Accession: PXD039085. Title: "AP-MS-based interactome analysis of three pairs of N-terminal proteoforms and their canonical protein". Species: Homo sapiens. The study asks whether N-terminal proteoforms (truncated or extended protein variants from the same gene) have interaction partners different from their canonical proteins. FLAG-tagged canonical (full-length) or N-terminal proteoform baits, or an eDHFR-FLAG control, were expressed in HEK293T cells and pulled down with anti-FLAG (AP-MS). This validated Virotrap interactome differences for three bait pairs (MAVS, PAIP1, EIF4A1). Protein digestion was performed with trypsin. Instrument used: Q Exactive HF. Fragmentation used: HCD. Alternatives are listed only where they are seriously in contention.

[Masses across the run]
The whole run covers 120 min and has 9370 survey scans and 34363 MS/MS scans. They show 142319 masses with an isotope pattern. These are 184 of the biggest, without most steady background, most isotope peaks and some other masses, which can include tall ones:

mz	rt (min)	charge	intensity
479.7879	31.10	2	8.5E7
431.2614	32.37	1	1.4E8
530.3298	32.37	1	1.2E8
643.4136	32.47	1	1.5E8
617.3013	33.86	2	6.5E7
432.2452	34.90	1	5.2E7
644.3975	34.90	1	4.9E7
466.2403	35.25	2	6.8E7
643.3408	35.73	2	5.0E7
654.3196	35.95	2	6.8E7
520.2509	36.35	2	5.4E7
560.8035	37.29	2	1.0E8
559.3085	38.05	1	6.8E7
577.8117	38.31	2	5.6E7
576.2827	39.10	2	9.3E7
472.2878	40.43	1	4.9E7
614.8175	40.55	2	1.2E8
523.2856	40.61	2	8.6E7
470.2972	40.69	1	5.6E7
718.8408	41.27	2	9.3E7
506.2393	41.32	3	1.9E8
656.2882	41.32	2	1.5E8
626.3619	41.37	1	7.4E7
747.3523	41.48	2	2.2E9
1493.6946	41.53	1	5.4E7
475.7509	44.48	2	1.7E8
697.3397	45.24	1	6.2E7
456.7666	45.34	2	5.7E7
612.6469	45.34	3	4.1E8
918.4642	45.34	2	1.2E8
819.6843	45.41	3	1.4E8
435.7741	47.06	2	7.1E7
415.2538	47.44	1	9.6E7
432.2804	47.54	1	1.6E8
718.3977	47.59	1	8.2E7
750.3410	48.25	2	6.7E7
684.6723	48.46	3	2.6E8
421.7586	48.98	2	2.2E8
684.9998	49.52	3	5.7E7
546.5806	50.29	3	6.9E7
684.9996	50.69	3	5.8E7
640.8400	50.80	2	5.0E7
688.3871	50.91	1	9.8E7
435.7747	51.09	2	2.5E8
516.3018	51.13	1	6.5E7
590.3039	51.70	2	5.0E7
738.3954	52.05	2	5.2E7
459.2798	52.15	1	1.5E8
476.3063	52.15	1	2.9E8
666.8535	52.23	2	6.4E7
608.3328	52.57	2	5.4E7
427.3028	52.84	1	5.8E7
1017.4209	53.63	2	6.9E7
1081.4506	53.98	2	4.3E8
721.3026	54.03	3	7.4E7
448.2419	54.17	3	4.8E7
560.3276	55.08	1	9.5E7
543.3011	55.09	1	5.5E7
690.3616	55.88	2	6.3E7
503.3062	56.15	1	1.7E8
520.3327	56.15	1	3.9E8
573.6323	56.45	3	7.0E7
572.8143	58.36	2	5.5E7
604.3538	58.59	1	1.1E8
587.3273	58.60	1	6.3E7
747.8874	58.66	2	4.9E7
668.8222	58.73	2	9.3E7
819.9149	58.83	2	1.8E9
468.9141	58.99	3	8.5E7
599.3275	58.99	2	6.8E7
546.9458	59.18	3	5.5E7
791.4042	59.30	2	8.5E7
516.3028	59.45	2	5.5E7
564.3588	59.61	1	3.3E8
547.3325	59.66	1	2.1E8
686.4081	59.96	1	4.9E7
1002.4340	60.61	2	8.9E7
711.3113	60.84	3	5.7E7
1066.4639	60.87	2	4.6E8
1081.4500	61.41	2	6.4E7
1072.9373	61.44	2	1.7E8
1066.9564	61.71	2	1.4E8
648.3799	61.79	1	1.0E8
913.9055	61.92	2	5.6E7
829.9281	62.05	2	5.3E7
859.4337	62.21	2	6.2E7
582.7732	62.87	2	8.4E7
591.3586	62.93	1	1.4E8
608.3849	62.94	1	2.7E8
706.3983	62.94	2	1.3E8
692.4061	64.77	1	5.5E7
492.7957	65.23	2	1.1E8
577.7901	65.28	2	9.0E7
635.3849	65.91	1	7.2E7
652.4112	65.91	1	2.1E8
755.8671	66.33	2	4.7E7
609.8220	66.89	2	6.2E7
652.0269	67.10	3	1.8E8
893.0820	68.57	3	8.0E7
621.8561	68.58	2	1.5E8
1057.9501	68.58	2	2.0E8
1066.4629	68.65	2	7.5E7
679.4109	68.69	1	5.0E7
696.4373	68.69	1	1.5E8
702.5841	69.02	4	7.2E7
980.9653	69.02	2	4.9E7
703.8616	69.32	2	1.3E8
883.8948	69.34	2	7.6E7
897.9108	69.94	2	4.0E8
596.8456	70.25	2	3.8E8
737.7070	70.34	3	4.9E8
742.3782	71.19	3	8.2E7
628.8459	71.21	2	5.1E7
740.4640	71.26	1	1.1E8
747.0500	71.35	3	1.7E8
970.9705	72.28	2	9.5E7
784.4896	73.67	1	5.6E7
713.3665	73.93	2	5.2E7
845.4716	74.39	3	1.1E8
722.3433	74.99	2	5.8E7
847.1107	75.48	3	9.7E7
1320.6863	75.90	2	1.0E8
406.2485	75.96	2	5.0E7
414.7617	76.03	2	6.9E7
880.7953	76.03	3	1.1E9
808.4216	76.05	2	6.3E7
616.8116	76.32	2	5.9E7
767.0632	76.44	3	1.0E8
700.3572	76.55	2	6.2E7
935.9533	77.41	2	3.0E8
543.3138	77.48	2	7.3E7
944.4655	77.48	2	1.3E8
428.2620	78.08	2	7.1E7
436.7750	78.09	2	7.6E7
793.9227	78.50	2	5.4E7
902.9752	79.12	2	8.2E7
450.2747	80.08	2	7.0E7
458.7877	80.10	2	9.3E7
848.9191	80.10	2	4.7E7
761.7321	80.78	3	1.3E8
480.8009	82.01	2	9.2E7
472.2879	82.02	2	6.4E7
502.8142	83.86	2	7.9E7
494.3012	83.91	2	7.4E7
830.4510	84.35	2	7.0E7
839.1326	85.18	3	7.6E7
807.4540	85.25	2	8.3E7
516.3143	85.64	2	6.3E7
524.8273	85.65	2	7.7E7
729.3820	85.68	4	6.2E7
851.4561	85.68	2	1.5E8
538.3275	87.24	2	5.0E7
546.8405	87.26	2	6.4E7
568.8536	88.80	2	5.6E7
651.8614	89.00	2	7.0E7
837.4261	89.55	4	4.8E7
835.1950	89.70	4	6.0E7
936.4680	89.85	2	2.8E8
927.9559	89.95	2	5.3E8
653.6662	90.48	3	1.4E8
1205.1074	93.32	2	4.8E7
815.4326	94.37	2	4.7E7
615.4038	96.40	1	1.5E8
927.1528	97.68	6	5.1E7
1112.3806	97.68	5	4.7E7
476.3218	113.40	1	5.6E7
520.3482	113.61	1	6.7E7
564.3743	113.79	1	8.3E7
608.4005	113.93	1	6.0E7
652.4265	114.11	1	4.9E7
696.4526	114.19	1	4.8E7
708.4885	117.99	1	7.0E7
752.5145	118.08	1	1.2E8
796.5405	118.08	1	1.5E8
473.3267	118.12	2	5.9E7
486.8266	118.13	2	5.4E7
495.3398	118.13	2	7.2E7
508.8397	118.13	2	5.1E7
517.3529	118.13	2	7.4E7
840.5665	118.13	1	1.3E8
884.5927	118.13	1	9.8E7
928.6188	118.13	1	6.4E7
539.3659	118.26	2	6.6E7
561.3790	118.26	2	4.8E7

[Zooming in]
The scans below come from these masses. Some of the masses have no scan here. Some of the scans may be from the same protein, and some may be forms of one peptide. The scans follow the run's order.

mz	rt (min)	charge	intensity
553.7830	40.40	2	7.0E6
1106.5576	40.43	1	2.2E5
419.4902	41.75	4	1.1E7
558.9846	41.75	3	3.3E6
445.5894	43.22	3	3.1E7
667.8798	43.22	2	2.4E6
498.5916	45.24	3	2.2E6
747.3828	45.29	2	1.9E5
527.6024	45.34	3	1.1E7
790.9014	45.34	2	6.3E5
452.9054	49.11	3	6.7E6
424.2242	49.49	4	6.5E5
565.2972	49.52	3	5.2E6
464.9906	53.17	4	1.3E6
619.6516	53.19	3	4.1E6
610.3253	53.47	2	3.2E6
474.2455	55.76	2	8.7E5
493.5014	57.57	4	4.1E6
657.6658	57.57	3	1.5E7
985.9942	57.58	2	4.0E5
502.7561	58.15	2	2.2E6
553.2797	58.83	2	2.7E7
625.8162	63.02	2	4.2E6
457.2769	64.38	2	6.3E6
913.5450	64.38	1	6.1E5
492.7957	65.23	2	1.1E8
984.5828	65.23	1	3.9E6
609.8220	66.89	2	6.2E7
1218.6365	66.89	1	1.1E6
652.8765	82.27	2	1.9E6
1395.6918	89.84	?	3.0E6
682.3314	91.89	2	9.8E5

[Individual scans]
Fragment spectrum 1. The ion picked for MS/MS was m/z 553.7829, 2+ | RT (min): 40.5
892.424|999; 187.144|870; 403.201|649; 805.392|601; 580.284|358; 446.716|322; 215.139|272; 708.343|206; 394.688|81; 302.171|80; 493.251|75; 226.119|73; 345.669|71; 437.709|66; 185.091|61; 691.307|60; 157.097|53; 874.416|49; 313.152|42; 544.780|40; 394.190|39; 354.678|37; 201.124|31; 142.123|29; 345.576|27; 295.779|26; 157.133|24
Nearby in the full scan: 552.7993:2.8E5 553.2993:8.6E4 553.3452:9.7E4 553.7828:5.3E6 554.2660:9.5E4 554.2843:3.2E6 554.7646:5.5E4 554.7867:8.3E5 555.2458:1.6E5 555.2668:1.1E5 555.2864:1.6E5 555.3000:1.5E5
Ranking:
  TISPQSGNFR (very high, 99%)
Interpreted peaks:
493.251: y4
580.284: y5
708.343: y6
354.678: y6²⁺
805.392: y7
403.201: y7²⁺
892.424: y8
446.716: y8²⁺
215.139: b2
302.171: b3
345.669: y6-H2O²⁺
394.688: y7-NH3²⁺
874.416: y8-H2O
437.709: y8-H2O²⁺
187.144: a2
544.780: precursor-H2O²⁺
157.097: SP-CO internal
185.091: SP internal
201.124: IS internal
226.119: PQ internal
313.152: SPQ internal

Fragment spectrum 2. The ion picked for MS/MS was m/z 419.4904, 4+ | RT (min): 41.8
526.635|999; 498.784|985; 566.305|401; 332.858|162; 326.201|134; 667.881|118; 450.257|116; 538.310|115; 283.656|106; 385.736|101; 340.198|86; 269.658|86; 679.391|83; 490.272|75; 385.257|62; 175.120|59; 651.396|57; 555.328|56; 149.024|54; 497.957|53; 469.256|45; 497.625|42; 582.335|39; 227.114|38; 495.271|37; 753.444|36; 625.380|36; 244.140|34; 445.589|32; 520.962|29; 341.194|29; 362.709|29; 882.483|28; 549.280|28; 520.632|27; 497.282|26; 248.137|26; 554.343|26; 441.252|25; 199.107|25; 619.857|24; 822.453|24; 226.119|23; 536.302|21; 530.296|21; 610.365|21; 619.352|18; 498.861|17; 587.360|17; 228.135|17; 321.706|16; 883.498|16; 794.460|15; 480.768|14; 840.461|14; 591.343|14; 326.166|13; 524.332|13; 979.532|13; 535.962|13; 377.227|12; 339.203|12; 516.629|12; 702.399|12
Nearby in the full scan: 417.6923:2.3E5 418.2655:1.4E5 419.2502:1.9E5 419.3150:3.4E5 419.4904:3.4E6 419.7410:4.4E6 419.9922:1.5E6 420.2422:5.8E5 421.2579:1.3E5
Ranking:
  PSRPGALPEQTRPLR (very high, 99%)
Interpreted peaks:
175.120: y1
385.257: y3
321.706: y5²⁺
385.736: y6²⁺
450.257: y7²⁺
498.784: y8²⁺
332.858: y8³⁺
555.328: y9²⁺
619.352: y11²⁺
667.881: y12²⁺
445.589: y12³⁺
497.625: y13³⁺
526.635: y14³⁺
341.194: b3
495.271: b5
248.137: b5²⁺
566.305: b6
283.656: b6²⁺
679.391: b7
340.198: b7²⁺
524.332: y4-NH3
625.380: y5-NH3
753.444: y6-NH3
882.483: y7-NH3
441.252: y7-H2O²⁺
979.532: y8-NH3
490.272: y8-NH3²⁺
582.335: y10-NH3²⁺
549.280: b6-NH3
538.310: a6
651.396: a7
226.119: PGA internal
244.140: SR internal
339.203: PGAL internal
497.957: y13³⁺ M+1
619.857: y11²⁺ M+1

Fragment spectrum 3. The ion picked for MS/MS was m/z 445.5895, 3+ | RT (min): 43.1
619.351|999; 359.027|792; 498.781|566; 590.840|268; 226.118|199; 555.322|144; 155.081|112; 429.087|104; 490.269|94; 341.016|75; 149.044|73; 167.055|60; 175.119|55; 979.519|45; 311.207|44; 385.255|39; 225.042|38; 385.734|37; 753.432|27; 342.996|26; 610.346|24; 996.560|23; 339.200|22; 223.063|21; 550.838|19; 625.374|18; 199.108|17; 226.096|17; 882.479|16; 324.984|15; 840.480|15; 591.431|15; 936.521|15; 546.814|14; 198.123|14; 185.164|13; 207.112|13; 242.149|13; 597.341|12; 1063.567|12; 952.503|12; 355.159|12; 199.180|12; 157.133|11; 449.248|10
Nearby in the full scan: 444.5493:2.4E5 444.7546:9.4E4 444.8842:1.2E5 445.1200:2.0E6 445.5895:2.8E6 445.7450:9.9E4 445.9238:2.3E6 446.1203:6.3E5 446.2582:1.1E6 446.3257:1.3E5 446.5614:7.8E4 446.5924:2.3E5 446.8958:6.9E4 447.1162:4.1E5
Against scan 2, the neutral mass is about 340.19 Da lighter. The peaks in common include that scan's y1, y3, y6²⁺, y8²⁺, y9²⁺ and y11²⁺. Moved by the same mass: scan 2's b5 to 155.081 (b2 here), b6 to 226.118 (b3 here), b7 to 339.200 (b4 here).
Ranking:
  PGALPEQTRPLR (very high, 99%)
Interpreted peaks:
175.119: y1
385.255: y3
385.734: y6²⁺
996.560: y8
498.781: y8²⁺
555.322: y9²⁺
590.840: y10²⁺
619.351: y11²⁺
155.081: b2
226.118: b3
339.200: b4
625.374: y5-NH3
753.432: y6-NH3
882.479: y7-NH3
979.519: y8-NH3
490.269: y8-NH3²⁺
546.814: y9-NH3²⁺
610.346: y11-H2O²⁺
198.123: a3
311.207: a4
242.149: GAL internal
355.159: PEQ internal

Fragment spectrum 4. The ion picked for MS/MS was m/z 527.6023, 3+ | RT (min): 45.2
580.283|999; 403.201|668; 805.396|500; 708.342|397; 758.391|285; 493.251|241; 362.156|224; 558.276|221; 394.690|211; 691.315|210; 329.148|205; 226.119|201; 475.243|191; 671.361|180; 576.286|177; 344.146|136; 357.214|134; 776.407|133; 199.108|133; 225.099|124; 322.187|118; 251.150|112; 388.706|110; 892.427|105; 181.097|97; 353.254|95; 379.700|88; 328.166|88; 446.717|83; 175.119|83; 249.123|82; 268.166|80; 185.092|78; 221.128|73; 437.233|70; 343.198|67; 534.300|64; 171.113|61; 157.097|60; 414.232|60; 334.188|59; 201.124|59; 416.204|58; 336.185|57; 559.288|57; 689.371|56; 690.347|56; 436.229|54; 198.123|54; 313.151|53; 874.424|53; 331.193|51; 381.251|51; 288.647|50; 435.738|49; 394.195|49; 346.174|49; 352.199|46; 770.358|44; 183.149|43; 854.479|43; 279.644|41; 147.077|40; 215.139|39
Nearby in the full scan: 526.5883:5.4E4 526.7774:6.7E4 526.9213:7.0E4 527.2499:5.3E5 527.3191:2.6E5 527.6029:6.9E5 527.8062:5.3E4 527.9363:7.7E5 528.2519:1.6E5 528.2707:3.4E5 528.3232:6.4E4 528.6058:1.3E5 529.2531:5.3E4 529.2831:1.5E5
Relative to scan 1, this peptide measures about 474.23 Da heavier. Shared peaks include that scan's y4, y5, y6, y7, y7²⁺, y8 and y8²⁺. Shifted by that mass: that scan's b2 to 689.371 (b6 here), b3 to 776.407 (b7 here).
Ranking:
  SHHLTISPQSGNFR (very high, 99%)
Interpreted peaks:
175.119: y1
322.187: y2
436.229: y3
493.251: y4
580.283: y5
708.342: y6
805.396: y7
403.201: y7²⁺
892.427: y8
446.717: y8²⁺
225.099: b2
362.156: b3
475.243: b4
576.286: b5
288.647: b5²⁺
689.371: b6
776.407: b7
388.706: b7²⁺
437.233: b8²⁺
691.315: y6-NH3
394.195: y7-H2O²⁺
394.690: y7-NH3²⁺
874.424: y8-H2O
344.146: b3-H2O
558.276: b5-H2O
279.644: b5-H2O²⁺
671.361: b6-H2O
336.185: b6-H2O²⁺
758.391: b7-H2O
379.700: b7-H2O²⁺
157.097: SP-CO internal
185.092: SP internal
198.123: PQ-CO internal
201.124: IS internal
215.139: LT internal
226.119: PQ internal
251.150: HL internal
313.151: SPQ internal
334.188: HLT-H2O internal
352.199: HLT internal

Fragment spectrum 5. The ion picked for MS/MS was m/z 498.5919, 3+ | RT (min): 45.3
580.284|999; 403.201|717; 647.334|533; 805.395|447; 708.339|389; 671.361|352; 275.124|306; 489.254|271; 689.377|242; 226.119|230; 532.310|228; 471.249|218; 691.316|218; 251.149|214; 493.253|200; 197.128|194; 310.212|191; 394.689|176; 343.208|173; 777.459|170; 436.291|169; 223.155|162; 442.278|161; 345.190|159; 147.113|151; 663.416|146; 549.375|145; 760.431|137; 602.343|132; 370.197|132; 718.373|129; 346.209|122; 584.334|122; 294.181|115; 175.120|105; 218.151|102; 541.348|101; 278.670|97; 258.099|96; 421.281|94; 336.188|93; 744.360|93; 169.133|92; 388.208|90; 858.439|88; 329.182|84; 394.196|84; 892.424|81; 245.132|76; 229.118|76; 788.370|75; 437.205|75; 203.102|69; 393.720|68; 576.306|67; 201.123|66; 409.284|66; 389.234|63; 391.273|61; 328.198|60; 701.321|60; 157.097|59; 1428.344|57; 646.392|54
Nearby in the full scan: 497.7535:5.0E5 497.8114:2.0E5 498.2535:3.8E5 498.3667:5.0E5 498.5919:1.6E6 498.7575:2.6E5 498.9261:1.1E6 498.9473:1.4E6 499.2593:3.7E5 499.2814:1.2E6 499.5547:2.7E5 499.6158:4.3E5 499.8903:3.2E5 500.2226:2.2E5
Against scan 4, the neutral mass is about 87.03 Da lighter. The peaks in common include scan 4's y1, y4, y5, y6, y7, y7²⁺ and y8. Moved by the same mass, divided by the ion's charge: scan 4's b3 to 275.124 (b2 here), b4 to 388.208 (b3 here), b5 to 489.254 (b4 here), b5²⁺ to 245.132 (b4²⁺ here), b6 to 602.343 (b5 here).
Ranking:
  HHLTISPQSGNFR (very high, 99%)
Interpreted peaks:
175.120: y1
493.253: y4
580.284: y5
708.339: y6
805.395: y7
403.201: y7²⁺
892.424: y8
275.124: b2
388.208: b3
489.254: b4
245.132: b4²⁺
602.343: b5
689.377: b6
345.190: b6²⁺
393.720: b7²⁺
691.316: y6-NH3
788.370: y7-NH3
394.196: y7-H2O²⁺
394.689: y7-NH3²⁺
370.197: b3-H2O
471.249: b4-H2O
584.334: b5-H2O
671.361: b6-H2O
336.188: b6-H2O²⁺
201.123: IS internal
223.155: HL-CO internal
226.119: PQ internal
251.149: HL internal

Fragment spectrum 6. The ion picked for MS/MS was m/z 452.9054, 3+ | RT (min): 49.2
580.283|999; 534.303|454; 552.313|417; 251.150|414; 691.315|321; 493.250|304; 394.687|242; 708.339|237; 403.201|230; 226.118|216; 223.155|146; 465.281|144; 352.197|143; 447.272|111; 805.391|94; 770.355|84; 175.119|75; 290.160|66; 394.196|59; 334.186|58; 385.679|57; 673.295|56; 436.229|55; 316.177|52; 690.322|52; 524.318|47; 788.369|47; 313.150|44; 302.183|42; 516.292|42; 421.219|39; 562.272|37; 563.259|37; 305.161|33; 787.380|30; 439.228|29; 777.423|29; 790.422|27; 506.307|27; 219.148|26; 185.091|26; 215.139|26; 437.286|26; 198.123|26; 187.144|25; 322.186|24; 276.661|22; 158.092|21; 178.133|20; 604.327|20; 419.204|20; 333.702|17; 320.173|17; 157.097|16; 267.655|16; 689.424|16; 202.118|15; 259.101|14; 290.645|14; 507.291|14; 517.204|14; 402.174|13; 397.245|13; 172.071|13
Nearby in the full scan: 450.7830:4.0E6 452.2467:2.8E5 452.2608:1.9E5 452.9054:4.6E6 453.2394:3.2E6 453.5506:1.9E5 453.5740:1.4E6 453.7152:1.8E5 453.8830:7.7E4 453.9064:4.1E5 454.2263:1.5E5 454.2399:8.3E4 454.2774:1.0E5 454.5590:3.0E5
Compared with scan 5, the neutral mass is about 137.06 Da lighter. The peaks in common include scan 5's y1, y4, y5, y6, y7 and y7²⁺. Shifted by that mass, divided by the ion's charge: that scan's b3 to 251.150 (b2 here), b4 to 352.197 (b3 here), b5 to 465.281 (b4 here), b6 to 552.313 (b5 here), b6²⁺ to 276.661 (b5²⁺ here).
Ranking:
  HLTISPQSGNFR (very high, 99%)
Interpreted peaks:
175.119: y1
322.186: y2
436.229: y3
493.250: y4
580.283: y5
290.645: y5²⁺
708.339: y6
805.391: y7
403.201: y7²⁺
251.150: b2
352.197: b3
465.281: b4
552.313: b5
276.661: b5²⁺
777.423: b7
158.092: y1-NH3
305.161: y2-NH3
419.204: y3-NH3
562.272: y5-H2O
563.259: y5-NH3
691.315: y6-NH3
787.380: y7-H2O
788.369: y7-NH3
394.196: y7-H2O²⁺
394.687: y7-NH3²⁺
334.186: b3-H2O
447.272: b4-H2O
534.303: b5-H2O
267.655: b5-H2O²⁺
316.177: b6-H2O²⁺
223.155: a2
437.286: a4
524.318: a5
157.097: SP-CO internal
172.071: GN internal
185.091: SP internal
187.144: LT-CO internal
198.123: PQ-CO internal
215.139: LT internal
226.118: PQ internal
259.101: SGN internal
313.150: SPQ internal

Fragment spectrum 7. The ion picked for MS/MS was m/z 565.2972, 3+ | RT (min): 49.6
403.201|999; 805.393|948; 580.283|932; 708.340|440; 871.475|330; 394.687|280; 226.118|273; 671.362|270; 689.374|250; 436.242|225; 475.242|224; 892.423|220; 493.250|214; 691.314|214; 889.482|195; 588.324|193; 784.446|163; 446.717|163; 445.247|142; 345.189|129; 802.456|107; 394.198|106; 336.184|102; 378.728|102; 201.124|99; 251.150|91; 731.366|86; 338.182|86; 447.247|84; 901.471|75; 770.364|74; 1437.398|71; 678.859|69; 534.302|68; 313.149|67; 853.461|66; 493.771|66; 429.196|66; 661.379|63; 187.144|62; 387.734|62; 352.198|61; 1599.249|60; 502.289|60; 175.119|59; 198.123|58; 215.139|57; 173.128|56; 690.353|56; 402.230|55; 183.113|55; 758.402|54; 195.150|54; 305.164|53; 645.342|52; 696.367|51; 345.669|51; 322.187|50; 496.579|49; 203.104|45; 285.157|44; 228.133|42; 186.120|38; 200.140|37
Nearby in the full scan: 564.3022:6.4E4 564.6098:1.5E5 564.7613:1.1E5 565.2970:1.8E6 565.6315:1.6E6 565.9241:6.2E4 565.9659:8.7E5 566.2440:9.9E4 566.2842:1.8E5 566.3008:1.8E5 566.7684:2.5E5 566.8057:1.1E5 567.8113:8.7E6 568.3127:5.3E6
Against scan 4, this peptide measures about 113.08 Da heavier. Recurring here: that scan's y2, y4, y5, y6, y7, y7²⁺, y8 and y8²⁺. Shifted by that mass, divided by the ion's charge: scan 4's b2 to 338.182 (b3 here), b3 to 475.242 (b4 here), b4 to 588.324 (b5 here), b5 to 689.374 (b6 here), b5²⁺ to 345.189 (b6²⁺ here).
Ranking:
  LSHHLTISPQSGNFR (very high, 99%)
Interpreted peaks:
175.119: y1
322.187: y2
493.250: y4
580.283: y5
708.340: y6
805.393: y7
403.201: y7²⁺
892.423: y8
446.717: y8²⁺
678.859: y12²⁺
201.124: b2
338.182: b3
475.242: b4
588.324: b5
689.374: b6
345.189: b6²⁺
802.456: b7
889.482: b8
445.247: b8²⁺
493.771: b9²⁺
305.164: y2-NH3
691.314: y6-NH3
345.669: y6-H2O²⁺
394.198: y7-H2O²⁺
394.687: y7-NH3²⁺
183.113: b2-H2O
671.362: b6-H2O
336.184: b6-H2O²⁺
784.446: b7-H2O
871.475: b8-H2O
436.242: b8-H2O²⁺
173.128: a2
447.247: a4
661.379: a6
187.144: LT-CO internal
198.123: PQ-CO internal
215.139: LT internal
226.118: PQ internal
251.150: HL internal
313.149: SPQ internal
352.198: HLT internal

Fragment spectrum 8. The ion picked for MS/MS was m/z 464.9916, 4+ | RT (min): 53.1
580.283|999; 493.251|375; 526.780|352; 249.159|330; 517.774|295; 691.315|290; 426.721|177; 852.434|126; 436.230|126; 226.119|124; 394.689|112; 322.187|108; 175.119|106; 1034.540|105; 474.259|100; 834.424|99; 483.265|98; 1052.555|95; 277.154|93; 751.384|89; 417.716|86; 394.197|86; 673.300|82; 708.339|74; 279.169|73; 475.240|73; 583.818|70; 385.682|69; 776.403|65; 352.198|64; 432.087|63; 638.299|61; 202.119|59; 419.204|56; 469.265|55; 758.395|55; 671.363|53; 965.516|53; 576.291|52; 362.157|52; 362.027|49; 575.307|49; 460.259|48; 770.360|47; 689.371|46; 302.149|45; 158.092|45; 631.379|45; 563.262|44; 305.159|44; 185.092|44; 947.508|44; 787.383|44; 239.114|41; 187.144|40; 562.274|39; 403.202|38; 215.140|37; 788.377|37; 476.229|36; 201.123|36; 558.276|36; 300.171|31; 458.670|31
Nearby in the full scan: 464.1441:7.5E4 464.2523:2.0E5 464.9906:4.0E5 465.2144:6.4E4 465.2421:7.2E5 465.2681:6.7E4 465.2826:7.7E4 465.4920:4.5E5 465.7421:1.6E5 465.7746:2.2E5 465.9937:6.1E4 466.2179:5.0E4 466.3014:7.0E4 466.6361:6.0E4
Compared with scan 7, the neutral mass is about 163.07 Da heavier. Recurring here: that scan's y1, y2, y4, y5, y6 and y7²⁺. Shifted by that mass, divided by the ion's charge: scan 7's b4 to 638.299 (b5 here), b5 to 751.384 (b6 here), b6 to 852.434 (b7 here), b6²⁺ to 426.721 (b7²⁺ here), b7 to 965.516 (b8 here).
Ranking:
  YLSHHLTISPQSGNFR (very high, 99%)
Interpreted peaks:
175.119: y1
322.187: y2
436.230: y3
493.251: y4
580.283: y5
708.339: y6
403.202: y7²⁺
277.154: b2
638.299: b5
751.384: b6
852.434: b7
426.721: b7²⁺
965.516: b8
483.265: b8²⁺
1052.555: b9
526.780: b9²⁺
575.307: b10²⁺
158.092: y1-NH3
305.159: y2-NH3
419.204: y3-NH3
475.240: y4-H2O
476.229: y4-NH3
562.274: y5-H2O
563.262: y5-NH3
691.315: y6-NH3
787.383: y7-H2O
788.377: y7-NH3
394.197: y7-H2O²⁺
394.689: y7-NH3²⁺
834.424: b7-H2O
417.716: b7-H2O²⁺
947.508: b8-H2O
474.259: b8-H2O²⁺
1034.540: b9-H2O
517.774: b9-H2O²⁺
249.159: a2
185.092: SP internal
187.144: LT-CO internal
201.123: LS internal
215.140: LT internal
226.119: PQ internal
352.198: HLT internal
362.157: SHH internal

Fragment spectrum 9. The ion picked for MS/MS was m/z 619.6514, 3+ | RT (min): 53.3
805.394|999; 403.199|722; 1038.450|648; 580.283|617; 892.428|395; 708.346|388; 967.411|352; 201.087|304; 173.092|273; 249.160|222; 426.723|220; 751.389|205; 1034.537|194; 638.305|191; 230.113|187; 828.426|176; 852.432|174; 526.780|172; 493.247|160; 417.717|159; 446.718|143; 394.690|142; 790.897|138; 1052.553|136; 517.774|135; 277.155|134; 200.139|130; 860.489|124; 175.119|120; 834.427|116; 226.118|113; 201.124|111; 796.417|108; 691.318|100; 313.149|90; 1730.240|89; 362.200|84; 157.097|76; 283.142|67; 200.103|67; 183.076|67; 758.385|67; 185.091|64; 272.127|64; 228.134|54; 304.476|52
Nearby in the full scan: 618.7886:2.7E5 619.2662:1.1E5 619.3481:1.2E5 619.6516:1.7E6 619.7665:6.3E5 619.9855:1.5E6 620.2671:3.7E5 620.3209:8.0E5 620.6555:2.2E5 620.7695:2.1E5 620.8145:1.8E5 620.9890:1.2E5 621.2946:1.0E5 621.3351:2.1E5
The same neutral mass as scan 8, in a different charge state and at about the same time. Shared peaks include scan 8's b7²⁺, b9, b9²⁺, y1, y4, y5, y6 and y7²⁺.
Ranking:
  YLSHHLTISPQSGNFR (very high, 99%)
Interpreted peaks:
175.119: y1
493.247: y4
580.283: y5
708.346: y6
805.394: y7
403.199: y7²⁺
892.428: y8
446.718: y8²⁺
790.897: y14²⁺
277.155: b2
638.305: b5
751.389: b6
852.432: b7
426.723: b7²⁺
1052.553: b9
526.780: b9²⁺
691.318: y6-NH3
394.690: y7-NH3²⁺
834.427: b7-H2O
417.717: b7-H2O²⁺
1034.537: b9-H2O
517.774: b9-H2O²⁺
249.160: a2
157.097: SP-CO internal
185.091: SP internal
201.124: LS internal
226.118: PQ internal
313.149: SPQ internal

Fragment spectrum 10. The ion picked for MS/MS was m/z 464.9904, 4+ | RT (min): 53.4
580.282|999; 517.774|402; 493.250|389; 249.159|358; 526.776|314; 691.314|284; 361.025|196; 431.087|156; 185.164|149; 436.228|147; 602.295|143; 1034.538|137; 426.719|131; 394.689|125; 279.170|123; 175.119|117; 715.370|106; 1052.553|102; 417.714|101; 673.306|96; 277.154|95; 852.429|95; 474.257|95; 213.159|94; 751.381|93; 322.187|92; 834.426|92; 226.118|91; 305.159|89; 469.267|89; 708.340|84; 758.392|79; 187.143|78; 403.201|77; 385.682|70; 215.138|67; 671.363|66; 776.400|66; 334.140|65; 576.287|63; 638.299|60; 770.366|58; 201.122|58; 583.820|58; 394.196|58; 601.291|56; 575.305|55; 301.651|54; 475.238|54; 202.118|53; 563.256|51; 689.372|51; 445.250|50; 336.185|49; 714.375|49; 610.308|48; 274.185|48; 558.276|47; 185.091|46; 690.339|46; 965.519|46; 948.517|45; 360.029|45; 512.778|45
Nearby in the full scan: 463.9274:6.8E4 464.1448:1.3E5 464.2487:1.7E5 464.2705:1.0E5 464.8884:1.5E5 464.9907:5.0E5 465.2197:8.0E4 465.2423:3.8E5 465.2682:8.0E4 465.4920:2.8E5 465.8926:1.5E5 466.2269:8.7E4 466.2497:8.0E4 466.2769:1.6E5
The same neutral mass as scan 9, in a different charge state and at about the same time. Recurring here: scan 9's b7²⁺, b9, b9²⁺, y1, y4, y5, y6 and y7²⁺.
Ranking:
  YLSHHLTISPQSGNFR (very high, 99%)
Interpreted peaks:
175.119: y1
322.187: y2
436.228: y3
493.250: y4
580.282: y5
708.340: y6
403.201: y7²⁺
277.154: b2
638.299: b5
751.381: b6
852.429: b7
426.719: b7²⁺
965.519: b8
1052.553: b9
526.776: b9²⁺
575.305: b10²⁺
305.159: y2-NH3
475.238: y4-H2O
563.256: y5-NH3
691.314: y6-NH3
394.196: y7-H2O²⁺
394.689: y7-NH3²⁺
834.426: b7-H2O
417.714: b7-H2O²⁺
474.257: b8-H2O²⁺
1034.538: b9-H2O
517.774: b9-H2O²⁺
249.159: a2
610.308: a5
185.091: SP internal
187.143: LT-CO internal
201.122: LS internal
215.138: LT internal
226.118: PQ internal

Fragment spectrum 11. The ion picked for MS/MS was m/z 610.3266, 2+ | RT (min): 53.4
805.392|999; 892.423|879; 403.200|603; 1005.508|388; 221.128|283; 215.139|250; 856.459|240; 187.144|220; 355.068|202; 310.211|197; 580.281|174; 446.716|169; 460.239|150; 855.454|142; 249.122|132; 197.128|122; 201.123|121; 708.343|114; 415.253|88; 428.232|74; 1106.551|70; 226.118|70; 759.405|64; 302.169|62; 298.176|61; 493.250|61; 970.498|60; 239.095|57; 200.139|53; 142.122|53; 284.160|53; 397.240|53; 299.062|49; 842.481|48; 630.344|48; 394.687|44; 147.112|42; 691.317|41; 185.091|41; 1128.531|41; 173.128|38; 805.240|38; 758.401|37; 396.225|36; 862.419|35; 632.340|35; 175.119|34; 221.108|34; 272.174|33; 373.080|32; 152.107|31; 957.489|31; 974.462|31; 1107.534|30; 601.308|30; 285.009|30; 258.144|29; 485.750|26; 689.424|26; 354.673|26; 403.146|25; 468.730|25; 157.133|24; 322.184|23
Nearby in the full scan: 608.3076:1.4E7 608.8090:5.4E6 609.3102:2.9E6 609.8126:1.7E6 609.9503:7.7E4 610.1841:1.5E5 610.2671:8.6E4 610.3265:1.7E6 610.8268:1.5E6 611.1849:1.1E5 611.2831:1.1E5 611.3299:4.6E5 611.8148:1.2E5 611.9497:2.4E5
Relative to scan 1, the neutral mass is about 113.09 Da heavier. The peaks in common include scan 1's y4, y5, y6, y6²⁺, y7, y7²⁺, y8 and y8²⁺. Shifted by that mass: that scan's b3 to 415.253 (b4 here).
Ranking:
  LTISPQSGNFR (very high, 99%)
Interpreted peaks:
175.119: y1
322.184: y2
493.250: y4
580.281: y5
708.343: y6
354.673: y6²⁺
805.392: y7
403.200: y7²⁺
892.423: y8
446.716: y8²⁺
1005.508: y9
1106.551: y10
215.139: b2
415.253: b4
691.317: y6-NH3
394.687: y7-NH3²⁺
197.128: b2-H2O
310.211: b3-H2O
397.240: b4-H2O
187.144: a2
173.128: IS-CO internal
185.091: SP internal
201.123: IS internal
226.118: PQ internal
284.160: TIS-H2O internal
298.176: ISP internal
302.169: TIS internal

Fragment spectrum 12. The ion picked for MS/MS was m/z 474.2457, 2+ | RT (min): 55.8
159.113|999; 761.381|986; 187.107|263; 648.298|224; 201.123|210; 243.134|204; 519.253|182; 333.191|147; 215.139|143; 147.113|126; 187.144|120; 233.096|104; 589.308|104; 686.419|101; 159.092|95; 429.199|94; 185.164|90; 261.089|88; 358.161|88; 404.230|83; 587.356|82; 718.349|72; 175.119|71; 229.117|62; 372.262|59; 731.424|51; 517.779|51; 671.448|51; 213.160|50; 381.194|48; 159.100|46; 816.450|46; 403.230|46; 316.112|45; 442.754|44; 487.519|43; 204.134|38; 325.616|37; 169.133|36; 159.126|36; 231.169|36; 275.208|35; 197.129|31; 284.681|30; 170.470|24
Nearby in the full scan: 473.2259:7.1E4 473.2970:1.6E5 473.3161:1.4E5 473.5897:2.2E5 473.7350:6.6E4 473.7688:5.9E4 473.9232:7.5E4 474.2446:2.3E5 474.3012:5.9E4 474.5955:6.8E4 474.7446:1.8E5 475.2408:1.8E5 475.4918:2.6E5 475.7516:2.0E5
Ranking:
  SVLEDAWK (very high, 99%)
Interpreted peaks:
147.113: y1
333.191: y2
404.230: y3
519.253: y4
648.298: y5
761.381: y6
381.194: y6²⁺
187.107: b2
159.113: a2
185.164: VL-CO internal
213.160: VL internal
215.139: LE-CO internal
243.134: LE internal
316.112: EDA internal
358.161: LED internal
429.199: LEDA internal
159.092: imm(W)

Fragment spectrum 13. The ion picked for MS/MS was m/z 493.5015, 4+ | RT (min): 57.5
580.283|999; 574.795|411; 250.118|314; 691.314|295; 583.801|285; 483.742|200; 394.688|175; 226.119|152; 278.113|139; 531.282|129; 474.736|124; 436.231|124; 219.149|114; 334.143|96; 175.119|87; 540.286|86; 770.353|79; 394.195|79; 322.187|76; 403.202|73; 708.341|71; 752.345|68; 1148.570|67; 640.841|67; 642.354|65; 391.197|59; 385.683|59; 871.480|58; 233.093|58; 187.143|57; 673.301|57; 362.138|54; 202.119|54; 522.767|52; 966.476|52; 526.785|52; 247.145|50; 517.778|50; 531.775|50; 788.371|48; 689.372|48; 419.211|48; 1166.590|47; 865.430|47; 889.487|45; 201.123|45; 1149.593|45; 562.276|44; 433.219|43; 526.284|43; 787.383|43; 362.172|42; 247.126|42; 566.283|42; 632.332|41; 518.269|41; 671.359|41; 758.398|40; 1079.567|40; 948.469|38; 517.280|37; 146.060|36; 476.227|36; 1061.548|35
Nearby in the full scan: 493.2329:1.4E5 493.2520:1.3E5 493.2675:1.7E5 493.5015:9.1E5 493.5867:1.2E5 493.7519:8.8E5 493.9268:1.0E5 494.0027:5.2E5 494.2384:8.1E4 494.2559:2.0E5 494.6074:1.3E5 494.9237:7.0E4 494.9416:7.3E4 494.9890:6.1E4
Relative to scan 8, the neutral mass is about 114.04 Da heavier. Recurring here: scan 8's y1, y2, y3, y5, y6 and y7²⁺. Shifted by that mass, divided by the ion's charge: scan 8's b2 to 391.197 (b3 here), b5 to 752.345 (b6 here), b6 to 865.430 (b7 here), b7 to 966.476 (b8 here), b7²⁺ to 483.742 (b8²⁺ here).
Ranking:
  NYLSHHLTISPQSGNFR (very high, 99%)
Interpreted peaks:
175.119: y1
322.187: y2
436.231: y3
247.126: y4²⁺
580.283: y5
708.341: y6
403.202: y7²⁺
278.113: b2
391.197: b3
752.345: b6
865.430: b7
433.219: b7²⁺
966.476: b8
483.742: b8²⁺
1079.567: b9
540.286: b9²⁺
1166.590: b10
583.801: b10²⁺
632.332: b11²⁺
476.227: y4-NH3
562.276: y5-H2O
691.314: y6-NH3
787.383: y7-H2O
788.371: y7-NH3
394.195: y7-H2O²⁺
394.688: y7-NH3²⁺
948.469: b8-H2O
474.736: b8-H2O²⁺
1061.548: b9-H2O
531.282: b9-H2O²⁺
531.775: b9-NH3²⁺
574.795: b10-H2O²⁺
250.118: a2
201.123: LS internal
226.119: PQ internal

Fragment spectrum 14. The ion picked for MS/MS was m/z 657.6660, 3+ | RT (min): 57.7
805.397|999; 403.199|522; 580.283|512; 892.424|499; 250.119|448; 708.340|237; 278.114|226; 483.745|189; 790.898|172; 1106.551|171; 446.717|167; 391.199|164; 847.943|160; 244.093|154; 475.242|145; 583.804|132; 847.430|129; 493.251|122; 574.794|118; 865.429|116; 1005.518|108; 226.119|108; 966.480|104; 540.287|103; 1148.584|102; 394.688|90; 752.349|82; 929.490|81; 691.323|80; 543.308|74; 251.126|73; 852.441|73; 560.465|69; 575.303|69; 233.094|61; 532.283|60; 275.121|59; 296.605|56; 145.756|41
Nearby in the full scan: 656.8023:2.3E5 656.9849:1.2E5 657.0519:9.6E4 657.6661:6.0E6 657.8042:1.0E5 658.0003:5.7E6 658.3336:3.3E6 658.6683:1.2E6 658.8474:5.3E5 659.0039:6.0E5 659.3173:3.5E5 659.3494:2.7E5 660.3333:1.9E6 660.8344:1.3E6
The same neutral mass as scan 13, at another charge and at about the same time. The peaks in common include that scan's b7, b8, b8²⁺, b9²⁺, b10²⁺, y5, y6 and y7²⁺.
Ranking:
  NYLSHHLTISPQSGNFR (very high, 99%)
Interpreted peaks:
493.251: y4
580.283: y5
708.340: y6
805.397: y7
403.199: y7²⁺
892.424: y8
446.717: y8²⁺
1005.518: y9
1106.551: y10
790.898: y14²⁺
847.430: y15²⁺
278.114: b2
391.199: b3
752.349: b6
865.429: b7
966.480: b8
483.745: b8²⁺
540.287: b9²⁺
583.804: b10²⁺
475.242: y4-H2O
691.323: y6-NH3
394.688: y7-NH3²⁺
1148.584: b10-H2O
574.794: b10-H2O²⁺
250.119: a2
226.119: PQ internal

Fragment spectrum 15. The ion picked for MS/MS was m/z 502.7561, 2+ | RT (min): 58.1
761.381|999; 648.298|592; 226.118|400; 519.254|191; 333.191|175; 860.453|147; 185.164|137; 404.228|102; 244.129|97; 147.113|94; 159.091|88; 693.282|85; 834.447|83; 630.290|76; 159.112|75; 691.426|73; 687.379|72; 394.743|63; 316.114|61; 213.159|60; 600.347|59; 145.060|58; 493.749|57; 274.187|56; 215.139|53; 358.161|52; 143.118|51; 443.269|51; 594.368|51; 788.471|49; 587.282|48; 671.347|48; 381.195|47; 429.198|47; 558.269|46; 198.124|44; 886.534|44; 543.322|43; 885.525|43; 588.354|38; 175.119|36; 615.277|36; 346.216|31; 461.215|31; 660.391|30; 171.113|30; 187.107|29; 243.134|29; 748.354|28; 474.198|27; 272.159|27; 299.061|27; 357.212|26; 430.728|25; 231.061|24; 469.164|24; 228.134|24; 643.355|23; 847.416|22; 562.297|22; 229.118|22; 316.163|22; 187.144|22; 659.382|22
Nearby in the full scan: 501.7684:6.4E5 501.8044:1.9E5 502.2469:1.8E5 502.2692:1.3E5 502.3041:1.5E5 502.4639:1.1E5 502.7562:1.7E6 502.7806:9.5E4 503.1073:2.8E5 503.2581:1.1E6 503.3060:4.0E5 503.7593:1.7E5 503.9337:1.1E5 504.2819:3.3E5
Compared with scan 12, the neutral mass is about 57.02 Da heavier. Shared peaks include that scan's y1, y2, y3, y4, y5, y6 and y6²⁺. Moved by the same mass: that scan's b2 to 244.129 (b3 here).
Ranking:
  GSVLEDAWK (very high, 99%)
Interpreted peaks:
147.113: y1
333.191: y2
404.228: y3
519.254: y4
648.298: y5
761.381: y6
381.195: y6²⁺
860.453: y7
430.728: y7²⁺
145.060: b2
244.129: b3
357.212: b4
316.163: y2-NH3
630.290: y5-H2O
226.118: b3-H2O
493.749: precursor-H2O²⁺
159.112: SV-CO internal
185.164: VL-CO internal
187.107: SV internal
213.159: VL internal
215.139: LE-CO internal
243.134: LE internal
316.114: EDA internal
358.161: LED internal
429.198: LEDA internal
159.091: imm(W)

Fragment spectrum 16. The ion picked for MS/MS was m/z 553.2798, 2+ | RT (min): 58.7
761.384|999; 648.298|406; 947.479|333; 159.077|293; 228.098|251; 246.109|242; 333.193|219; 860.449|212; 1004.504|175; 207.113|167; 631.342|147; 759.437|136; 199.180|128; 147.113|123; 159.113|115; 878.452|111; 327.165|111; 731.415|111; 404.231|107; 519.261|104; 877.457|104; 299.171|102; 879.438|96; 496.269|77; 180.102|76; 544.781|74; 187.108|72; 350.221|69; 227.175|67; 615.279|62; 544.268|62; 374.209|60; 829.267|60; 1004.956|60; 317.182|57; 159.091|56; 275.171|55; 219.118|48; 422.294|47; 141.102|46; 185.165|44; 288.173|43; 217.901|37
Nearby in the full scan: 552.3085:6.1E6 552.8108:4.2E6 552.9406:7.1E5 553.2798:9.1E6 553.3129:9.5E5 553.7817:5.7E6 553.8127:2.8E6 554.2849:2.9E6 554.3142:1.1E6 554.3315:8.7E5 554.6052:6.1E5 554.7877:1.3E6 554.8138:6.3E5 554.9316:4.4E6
Compared with scan 15, this peptide measures about 101.05 Da heavier. The peaks in common include scan 15's y1, y2, y3, y4, y5, y6 and y7. Shifted by that mass: that scan's b2 to 246.109 (b3 here).
Ranking:
  TGSVLEDAWK (very high, 99%)
Interpreted peaks:
147.113: y1
333.193: y2
404.231: y3
519.261: y4
648.298: y5
761.384: y6
860.449: y7
947.479: y8
1004.504: y9
159.077: b2
246.109: b3
228.098: b3-H2O
327.165: b4-H2O
544.268: precursor-H2O²⁺
159.113: SV-CO internal
187.108: SV internal
159.091: imm(W)

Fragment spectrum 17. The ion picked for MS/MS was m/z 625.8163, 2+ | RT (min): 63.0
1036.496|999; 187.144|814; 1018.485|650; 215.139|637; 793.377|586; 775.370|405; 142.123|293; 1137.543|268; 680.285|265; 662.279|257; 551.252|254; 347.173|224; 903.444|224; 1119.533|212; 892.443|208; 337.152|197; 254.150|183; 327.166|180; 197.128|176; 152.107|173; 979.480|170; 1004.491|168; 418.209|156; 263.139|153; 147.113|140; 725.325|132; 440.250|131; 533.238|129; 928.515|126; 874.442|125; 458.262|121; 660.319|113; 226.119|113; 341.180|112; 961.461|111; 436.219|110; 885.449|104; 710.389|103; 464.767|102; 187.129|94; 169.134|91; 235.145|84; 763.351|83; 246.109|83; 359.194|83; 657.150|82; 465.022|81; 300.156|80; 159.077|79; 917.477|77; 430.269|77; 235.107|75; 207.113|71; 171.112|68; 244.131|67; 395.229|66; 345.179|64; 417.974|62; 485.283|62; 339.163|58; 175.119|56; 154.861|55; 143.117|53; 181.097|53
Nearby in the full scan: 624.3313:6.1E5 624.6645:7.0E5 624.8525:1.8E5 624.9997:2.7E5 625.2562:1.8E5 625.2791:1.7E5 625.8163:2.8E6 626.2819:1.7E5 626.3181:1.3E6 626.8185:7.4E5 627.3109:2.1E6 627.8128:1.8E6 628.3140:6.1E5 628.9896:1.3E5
Ranking:
  LTGSVLEDAW(+31.99)K (high, 90%)
Interpreted peaks:
147.113: y1
436.219: y3
551.252: y4
680.285: y5
793.377: y6
892.443: y7
979.480: y8
1036.496: y9
1137.543: y10
215.139: b2
359.194: b4
458.262: b5
347.173: y2-H2O
418.209: y3-H2O
533.238: y4-H2O
662.279: y5-H2O
775.370: y6-H2O
961.461: y8-H2O
1018.485: y9-H2O
1119.533: y10-H2O
197.128: b2-H2O
254.150: b3-H2O
341.180: b4-H2O
440.250: b5-H2O
187.144: a2
430.269: a5
159.077: TG internal
226.119: GSV-H2O internal
244.131: GSV internal
246.109: TGS internal
345.179: TGSV internal

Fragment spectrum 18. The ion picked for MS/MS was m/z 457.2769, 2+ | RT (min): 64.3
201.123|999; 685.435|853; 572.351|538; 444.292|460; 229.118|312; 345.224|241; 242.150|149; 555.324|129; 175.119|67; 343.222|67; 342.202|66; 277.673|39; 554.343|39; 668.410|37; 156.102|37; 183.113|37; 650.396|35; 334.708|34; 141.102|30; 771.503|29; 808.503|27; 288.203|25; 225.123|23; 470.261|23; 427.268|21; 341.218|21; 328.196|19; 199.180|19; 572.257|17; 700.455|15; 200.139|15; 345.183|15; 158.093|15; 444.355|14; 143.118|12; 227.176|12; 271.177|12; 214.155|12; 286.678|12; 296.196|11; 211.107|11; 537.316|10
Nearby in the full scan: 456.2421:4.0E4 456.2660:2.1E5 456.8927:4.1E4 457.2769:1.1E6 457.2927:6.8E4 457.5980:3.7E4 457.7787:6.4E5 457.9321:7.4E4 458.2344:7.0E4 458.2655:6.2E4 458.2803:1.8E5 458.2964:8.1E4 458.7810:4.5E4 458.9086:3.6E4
Ranking:
  DILQVGLR (very high, 99%)
Interpreted peaks:
175.119: y1
288.203: y2
345.224: y3
444.292: y4
572.351: y5
286.678: y5²⁺
685.435: y6
343.222: y6²⁺
229.118: b2
342.202: b3
470.261: b4
158.093: y1-NH3
271.177: y2-NH3
328.196: y3-NH3
427.268: y4-NH3
555.324: y5-NH3
668.410: y6-NH3
334.708: y6-NH3²⁺
211.107: b2-H2O
201.123: a2
199.180: IL-CO internal
214.155: LQ-CO internal
227.176: IL internal
242.150: LQ internal
341.218: LQV internal

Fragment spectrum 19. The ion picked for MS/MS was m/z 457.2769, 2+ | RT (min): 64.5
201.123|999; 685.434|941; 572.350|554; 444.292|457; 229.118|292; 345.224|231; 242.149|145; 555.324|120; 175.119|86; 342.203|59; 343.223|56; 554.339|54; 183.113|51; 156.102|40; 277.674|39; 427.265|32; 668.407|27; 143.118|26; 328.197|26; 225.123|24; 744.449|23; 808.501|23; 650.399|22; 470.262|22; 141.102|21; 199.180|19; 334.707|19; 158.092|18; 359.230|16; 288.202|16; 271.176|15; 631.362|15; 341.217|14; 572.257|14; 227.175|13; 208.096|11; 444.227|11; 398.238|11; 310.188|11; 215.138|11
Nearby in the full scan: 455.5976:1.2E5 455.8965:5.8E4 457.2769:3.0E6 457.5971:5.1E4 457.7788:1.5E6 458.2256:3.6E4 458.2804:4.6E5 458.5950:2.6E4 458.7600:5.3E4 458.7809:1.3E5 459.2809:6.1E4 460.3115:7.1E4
The same precursor as scan 18 and at about the same time. Recurring here: scan 18's b4, y1, y2, y3, y4, y5, y6 and y6²⁺.
Ranking:
  DILQVGLR (very high, 99%)
Interpreted peaks:
175.119: y1
288.202: y2
345.224: y3
444.292: y4
572.350: y5
685.434: y6
343.223: y6²⁺
229.118: b2
342.203: b3
470.262: b4
158.092: y1-NH3
271.176: y2-NH3
328.197: y3-NH3
427.265: y4-NH3
555.324: y5-NH3
668.407: y6-NH3
334.707: y6-NH3²⁺
201.123: a2
199.180: IL-CO internal
227.175: IL internal
242.149: LQ internal
341.217: LQV internal
398.238: LQVG internal

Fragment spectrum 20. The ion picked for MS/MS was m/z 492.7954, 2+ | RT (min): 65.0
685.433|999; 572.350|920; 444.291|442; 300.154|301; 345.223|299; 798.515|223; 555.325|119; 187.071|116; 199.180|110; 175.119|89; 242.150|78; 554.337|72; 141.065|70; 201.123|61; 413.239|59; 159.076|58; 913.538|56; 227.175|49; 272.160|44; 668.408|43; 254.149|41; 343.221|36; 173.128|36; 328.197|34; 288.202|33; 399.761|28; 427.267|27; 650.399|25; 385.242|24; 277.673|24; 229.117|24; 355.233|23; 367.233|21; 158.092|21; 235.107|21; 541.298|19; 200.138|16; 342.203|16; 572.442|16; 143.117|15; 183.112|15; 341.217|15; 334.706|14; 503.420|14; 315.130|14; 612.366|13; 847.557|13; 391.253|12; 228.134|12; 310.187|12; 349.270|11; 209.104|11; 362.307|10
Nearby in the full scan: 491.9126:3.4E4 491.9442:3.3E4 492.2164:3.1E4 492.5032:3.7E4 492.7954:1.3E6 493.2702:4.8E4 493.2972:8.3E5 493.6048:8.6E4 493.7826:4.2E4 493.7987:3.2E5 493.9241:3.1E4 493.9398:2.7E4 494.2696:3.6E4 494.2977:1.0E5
Relative to scan 18, the neutral mass is about 71.04 Da heavier. The peaks in common include that scan's y1, y2, y3, y4, y5, y6 and y6²⁺. Moved by the same mass: that scan's b2 to 300.154 (b3 here), b3 to 413.239 (b4 here), b4 to 541.298 (b5 here).
Ranking:
  ADILQVGLR (very high, 99%)
Interpreted peaks:
175.119: y1
288.202: y2
345.223: y3
444.291: y4
572.350: y5
685.433: y6
343.221: y6²⁺
798.515: y7
399.761: y7²⁺
913.538: y8
187.071: b2
300.154: b3
413.239: b4
541.298: b5
158.092: y1-NH3
328.197: y3-NH3
427.267: y4-NH3
555.325: y5-NH3
668.408: y6-NH3
334.706: y6-NH3²⁺
391.253: y7-NH3²⁺
159.076: a2
272.160: a3
385.242: a4
199.180: IL-CO internal
200.138: QV-CO internal
201.123: DI-CO internal
227.175: IL internal
228.134: QV internal
229.117: DI internal
242.150: LQ internal
341.217: LQV internal
342.203: DIL internal
355.233: ILQ internal

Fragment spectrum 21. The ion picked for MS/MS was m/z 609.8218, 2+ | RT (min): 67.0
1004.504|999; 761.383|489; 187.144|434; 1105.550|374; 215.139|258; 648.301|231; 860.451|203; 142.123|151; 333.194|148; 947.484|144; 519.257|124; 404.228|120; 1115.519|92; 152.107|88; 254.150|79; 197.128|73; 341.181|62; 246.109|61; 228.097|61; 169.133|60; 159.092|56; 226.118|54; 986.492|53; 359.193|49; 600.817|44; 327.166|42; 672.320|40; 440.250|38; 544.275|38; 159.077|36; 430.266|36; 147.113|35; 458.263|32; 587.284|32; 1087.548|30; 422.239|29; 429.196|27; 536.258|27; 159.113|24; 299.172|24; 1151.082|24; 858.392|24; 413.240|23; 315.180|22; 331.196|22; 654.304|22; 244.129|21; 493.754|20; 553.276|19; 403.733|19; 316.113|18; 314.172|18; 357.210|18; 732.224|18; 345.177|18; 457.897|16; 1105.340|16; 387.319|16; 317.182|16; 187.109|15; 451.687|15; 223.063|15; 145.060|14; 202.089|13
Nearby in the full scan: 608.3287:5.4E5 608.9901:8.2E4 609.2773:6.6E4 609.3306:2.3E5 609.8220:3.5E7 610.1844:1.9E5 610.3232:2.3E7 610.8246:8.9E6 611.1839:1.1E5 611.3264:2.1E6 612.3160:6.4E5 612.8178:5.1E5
Against scan 17, the neutral mass is about 31.99 Da lighter. Shared peaks include that scan's b2, b4, b5 and y1. Shifted by that mass: scan 17's y3 to 404.228, y4 to 519.257, y5 to 648.301, y6 to 761.383, y7 to 860.451.
Ranking:
  LTGSVLEDAWK (very high, 99%)
Interpreted peaks:
147.113: y1
333.194: y2
404.228: y3
519.257: y4
648.301: y5
761.383: y6
860.451: y7
947.484: y8
1004.504: y9
1105.550: y10
553.276: y10²⁺
215.139: b2
359.193: b4
458.263: b5
315.180: y2-H2O
986.492: y9-H2O
493.754: y9-H2O²⁺
1087.548: y10-H2O
544.275: y10-H2O²⁺
197.128: b2-H2O
254.150: b3-H2O
341.181: b4-H2O
440.250: b5-H2O
187.144: a2
331.196: a4
430.266: a5
600.817: precursor-H2O²⁺
145.060: GS internal
159.077: TG internal
159.113: SV-CO internal
187.109: SV internal
226.118: GSV-H2O internal
228.097: TGS-H2O internal
244.129: GSV internal
246.109: TGS internal
316.113: EDA internal
345.177: TGSV internal
357.210: GSVL internal
429.196: LEDA internal
159.092: imm(W)

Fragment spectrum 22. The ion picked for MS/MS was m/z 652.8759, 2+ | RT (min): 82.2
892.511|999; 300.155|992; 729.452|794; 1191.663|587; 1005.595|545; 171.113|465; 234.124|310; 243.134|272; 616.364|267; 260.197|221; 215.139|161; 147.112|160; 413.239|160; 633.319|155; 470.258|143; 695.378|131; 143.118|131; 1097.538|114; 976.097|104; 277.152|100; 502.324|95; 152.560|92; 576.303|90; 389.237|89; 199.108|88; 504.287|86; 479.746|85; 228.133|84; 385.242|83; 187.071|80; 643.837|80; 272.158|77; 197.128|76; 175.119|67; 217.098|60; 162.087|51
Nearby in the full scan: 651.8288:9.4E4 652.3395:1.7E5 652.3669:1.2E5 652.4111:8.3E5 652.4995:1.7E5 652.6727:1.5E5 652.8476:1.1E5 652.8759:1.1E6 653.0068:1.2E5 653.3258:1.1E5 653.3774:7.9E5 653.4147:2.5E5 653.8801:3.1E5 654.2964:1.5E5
Ranking:
  LGELYLNLEIK (very high, 99%)
Interpreted peaks:
147.112: y1
260.197: y2
389.237: y3
502.324: y4
616.364: y5
729.452: y6
892.511: y7
1005.595: y8
1191.663: y10
171.113: b2
300.155: b3
413.239: b4
576.303: b5
143.118: a2
272.158: a3
385.242: a4
187.071: GE internal
215.139: EL-CO internal
228.133: LN internal
243.134: EL internal
277.152: LY internal
470.258: LNLE internal

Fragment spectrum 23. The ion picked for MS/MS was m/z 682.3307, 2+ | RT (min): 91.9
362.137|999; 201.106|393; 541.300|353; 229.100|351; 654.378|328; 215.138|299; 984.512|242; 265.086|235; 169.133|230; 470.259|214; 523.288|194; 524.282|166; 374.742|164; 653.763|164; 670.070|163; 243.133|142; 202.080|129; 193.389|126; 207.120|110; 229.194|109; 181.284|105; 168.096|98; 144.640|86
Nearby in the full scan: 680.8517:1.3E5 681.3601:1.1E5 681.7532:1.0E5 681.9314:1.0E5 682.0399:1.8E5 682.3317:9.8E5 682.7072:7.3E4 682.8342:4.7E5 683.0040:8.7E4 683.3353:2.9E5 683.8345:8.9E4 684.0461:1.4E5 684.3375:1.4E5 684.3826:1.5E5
Ranking:
  ELLNALFSNPMD (very high, 99%)
Interpreted peaks:
265.086: y2
362.137: y3
243.133: b2
470.259: b4
541.300: b5
654.378: b6
523.288: b5-H2O
984.512: b9-H2O
215.138: a2
201.106: PM-CO internal
202.080: SN internal
229.100: PM internal

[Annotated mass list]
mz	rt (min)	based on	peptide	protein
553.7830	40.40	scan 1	TISPQSGNFR	PAIP1
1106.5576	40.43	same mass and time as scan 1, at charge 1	TISPQSGNFR	PAIP1
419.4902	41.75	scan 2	PSRPGALPEQTRPLR	PAIP1
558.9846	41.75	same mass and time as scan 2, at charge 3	PSRPGALPEQTRPLR	PAIP1
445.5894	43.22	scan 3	PGALPEQTRPLR	PAIP1
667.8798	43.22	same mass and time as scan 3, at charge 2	PGALPEQTRPLR	PAIP1
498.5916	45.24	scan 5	HHLTISPQSGNFR	PAIP1
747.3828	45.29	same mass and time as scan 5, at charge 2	HHLTISPQSGNFR	PAIP1
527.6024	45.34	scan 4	SHHLTISPQSGNFR	PAIP1
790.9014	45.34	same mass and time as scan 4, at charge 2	SHHLTISPQSGNFR	PAIP1
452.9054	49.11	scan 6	HLTISPQSGNFR	PAIP1
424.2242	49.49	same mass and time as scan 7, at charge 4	LSHHLTISPQSGNFR	PAIP1
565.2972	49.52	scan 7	LSHHLTISPQSGNFR	PAIP1
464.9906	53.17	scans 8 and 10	YLSHHLTISPQSGNFR	PAIP1
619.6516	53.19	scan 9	YLSHHLTISPQSGNFR	PAIP1
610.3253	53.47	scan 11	LTISPQSGNFR	PAIP1
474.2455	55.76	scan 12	SVLEDAWK	PAIP1
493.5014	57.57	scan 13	NYLSHHLTISPQSGNFR	PAIP1
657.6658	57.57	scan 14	NYLSHHLTISPQSGNFR	PAIP1
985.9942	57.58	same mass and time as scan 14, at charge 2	NYLSHHLTISPQSGNFR	PAIP1
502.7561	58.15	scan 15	GSVLEDAWK	PAIP1
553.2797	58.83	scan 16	TGSVLEDAWK	PAIP1
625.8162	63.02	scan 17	LTGSVLEDAW(+31.99)K	PAIP1
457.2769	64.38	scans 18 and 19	DILQVGLR	PAIP1
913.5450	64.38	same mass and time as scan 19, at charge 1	DILQVGLR	PAIP1
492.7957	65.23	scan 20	ADILQVGLR	PAIP1
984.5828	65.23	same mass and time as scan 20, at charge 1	ADILQVGLR	PAIP1
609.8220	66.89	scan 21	LTGSVLEDAWK	PAIP1
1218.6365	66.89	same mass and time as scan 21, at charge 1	LTGSVLEDAWK	PAIP1
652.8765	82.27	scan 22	LGELYLNLEIK	PAIP1
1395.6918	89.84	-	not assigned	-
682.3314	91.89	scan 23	ELLNALFSNPMD	PAIP1

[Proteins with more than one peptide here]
- Scans 1, 2, 3, 4, 5, 6, 7, 8, 9, 10, 11, 12, 13, 14, 15, 16, 17, 18, 19, 20, 21, 22 and 23: 18 peptides of Polyadenylate-binding protein-interacting protein 1 (PAIP1, Q9H074). These scans cover residues 81-95, 223-239, 274-284, 293-313 and 325-335 of its 479 residues.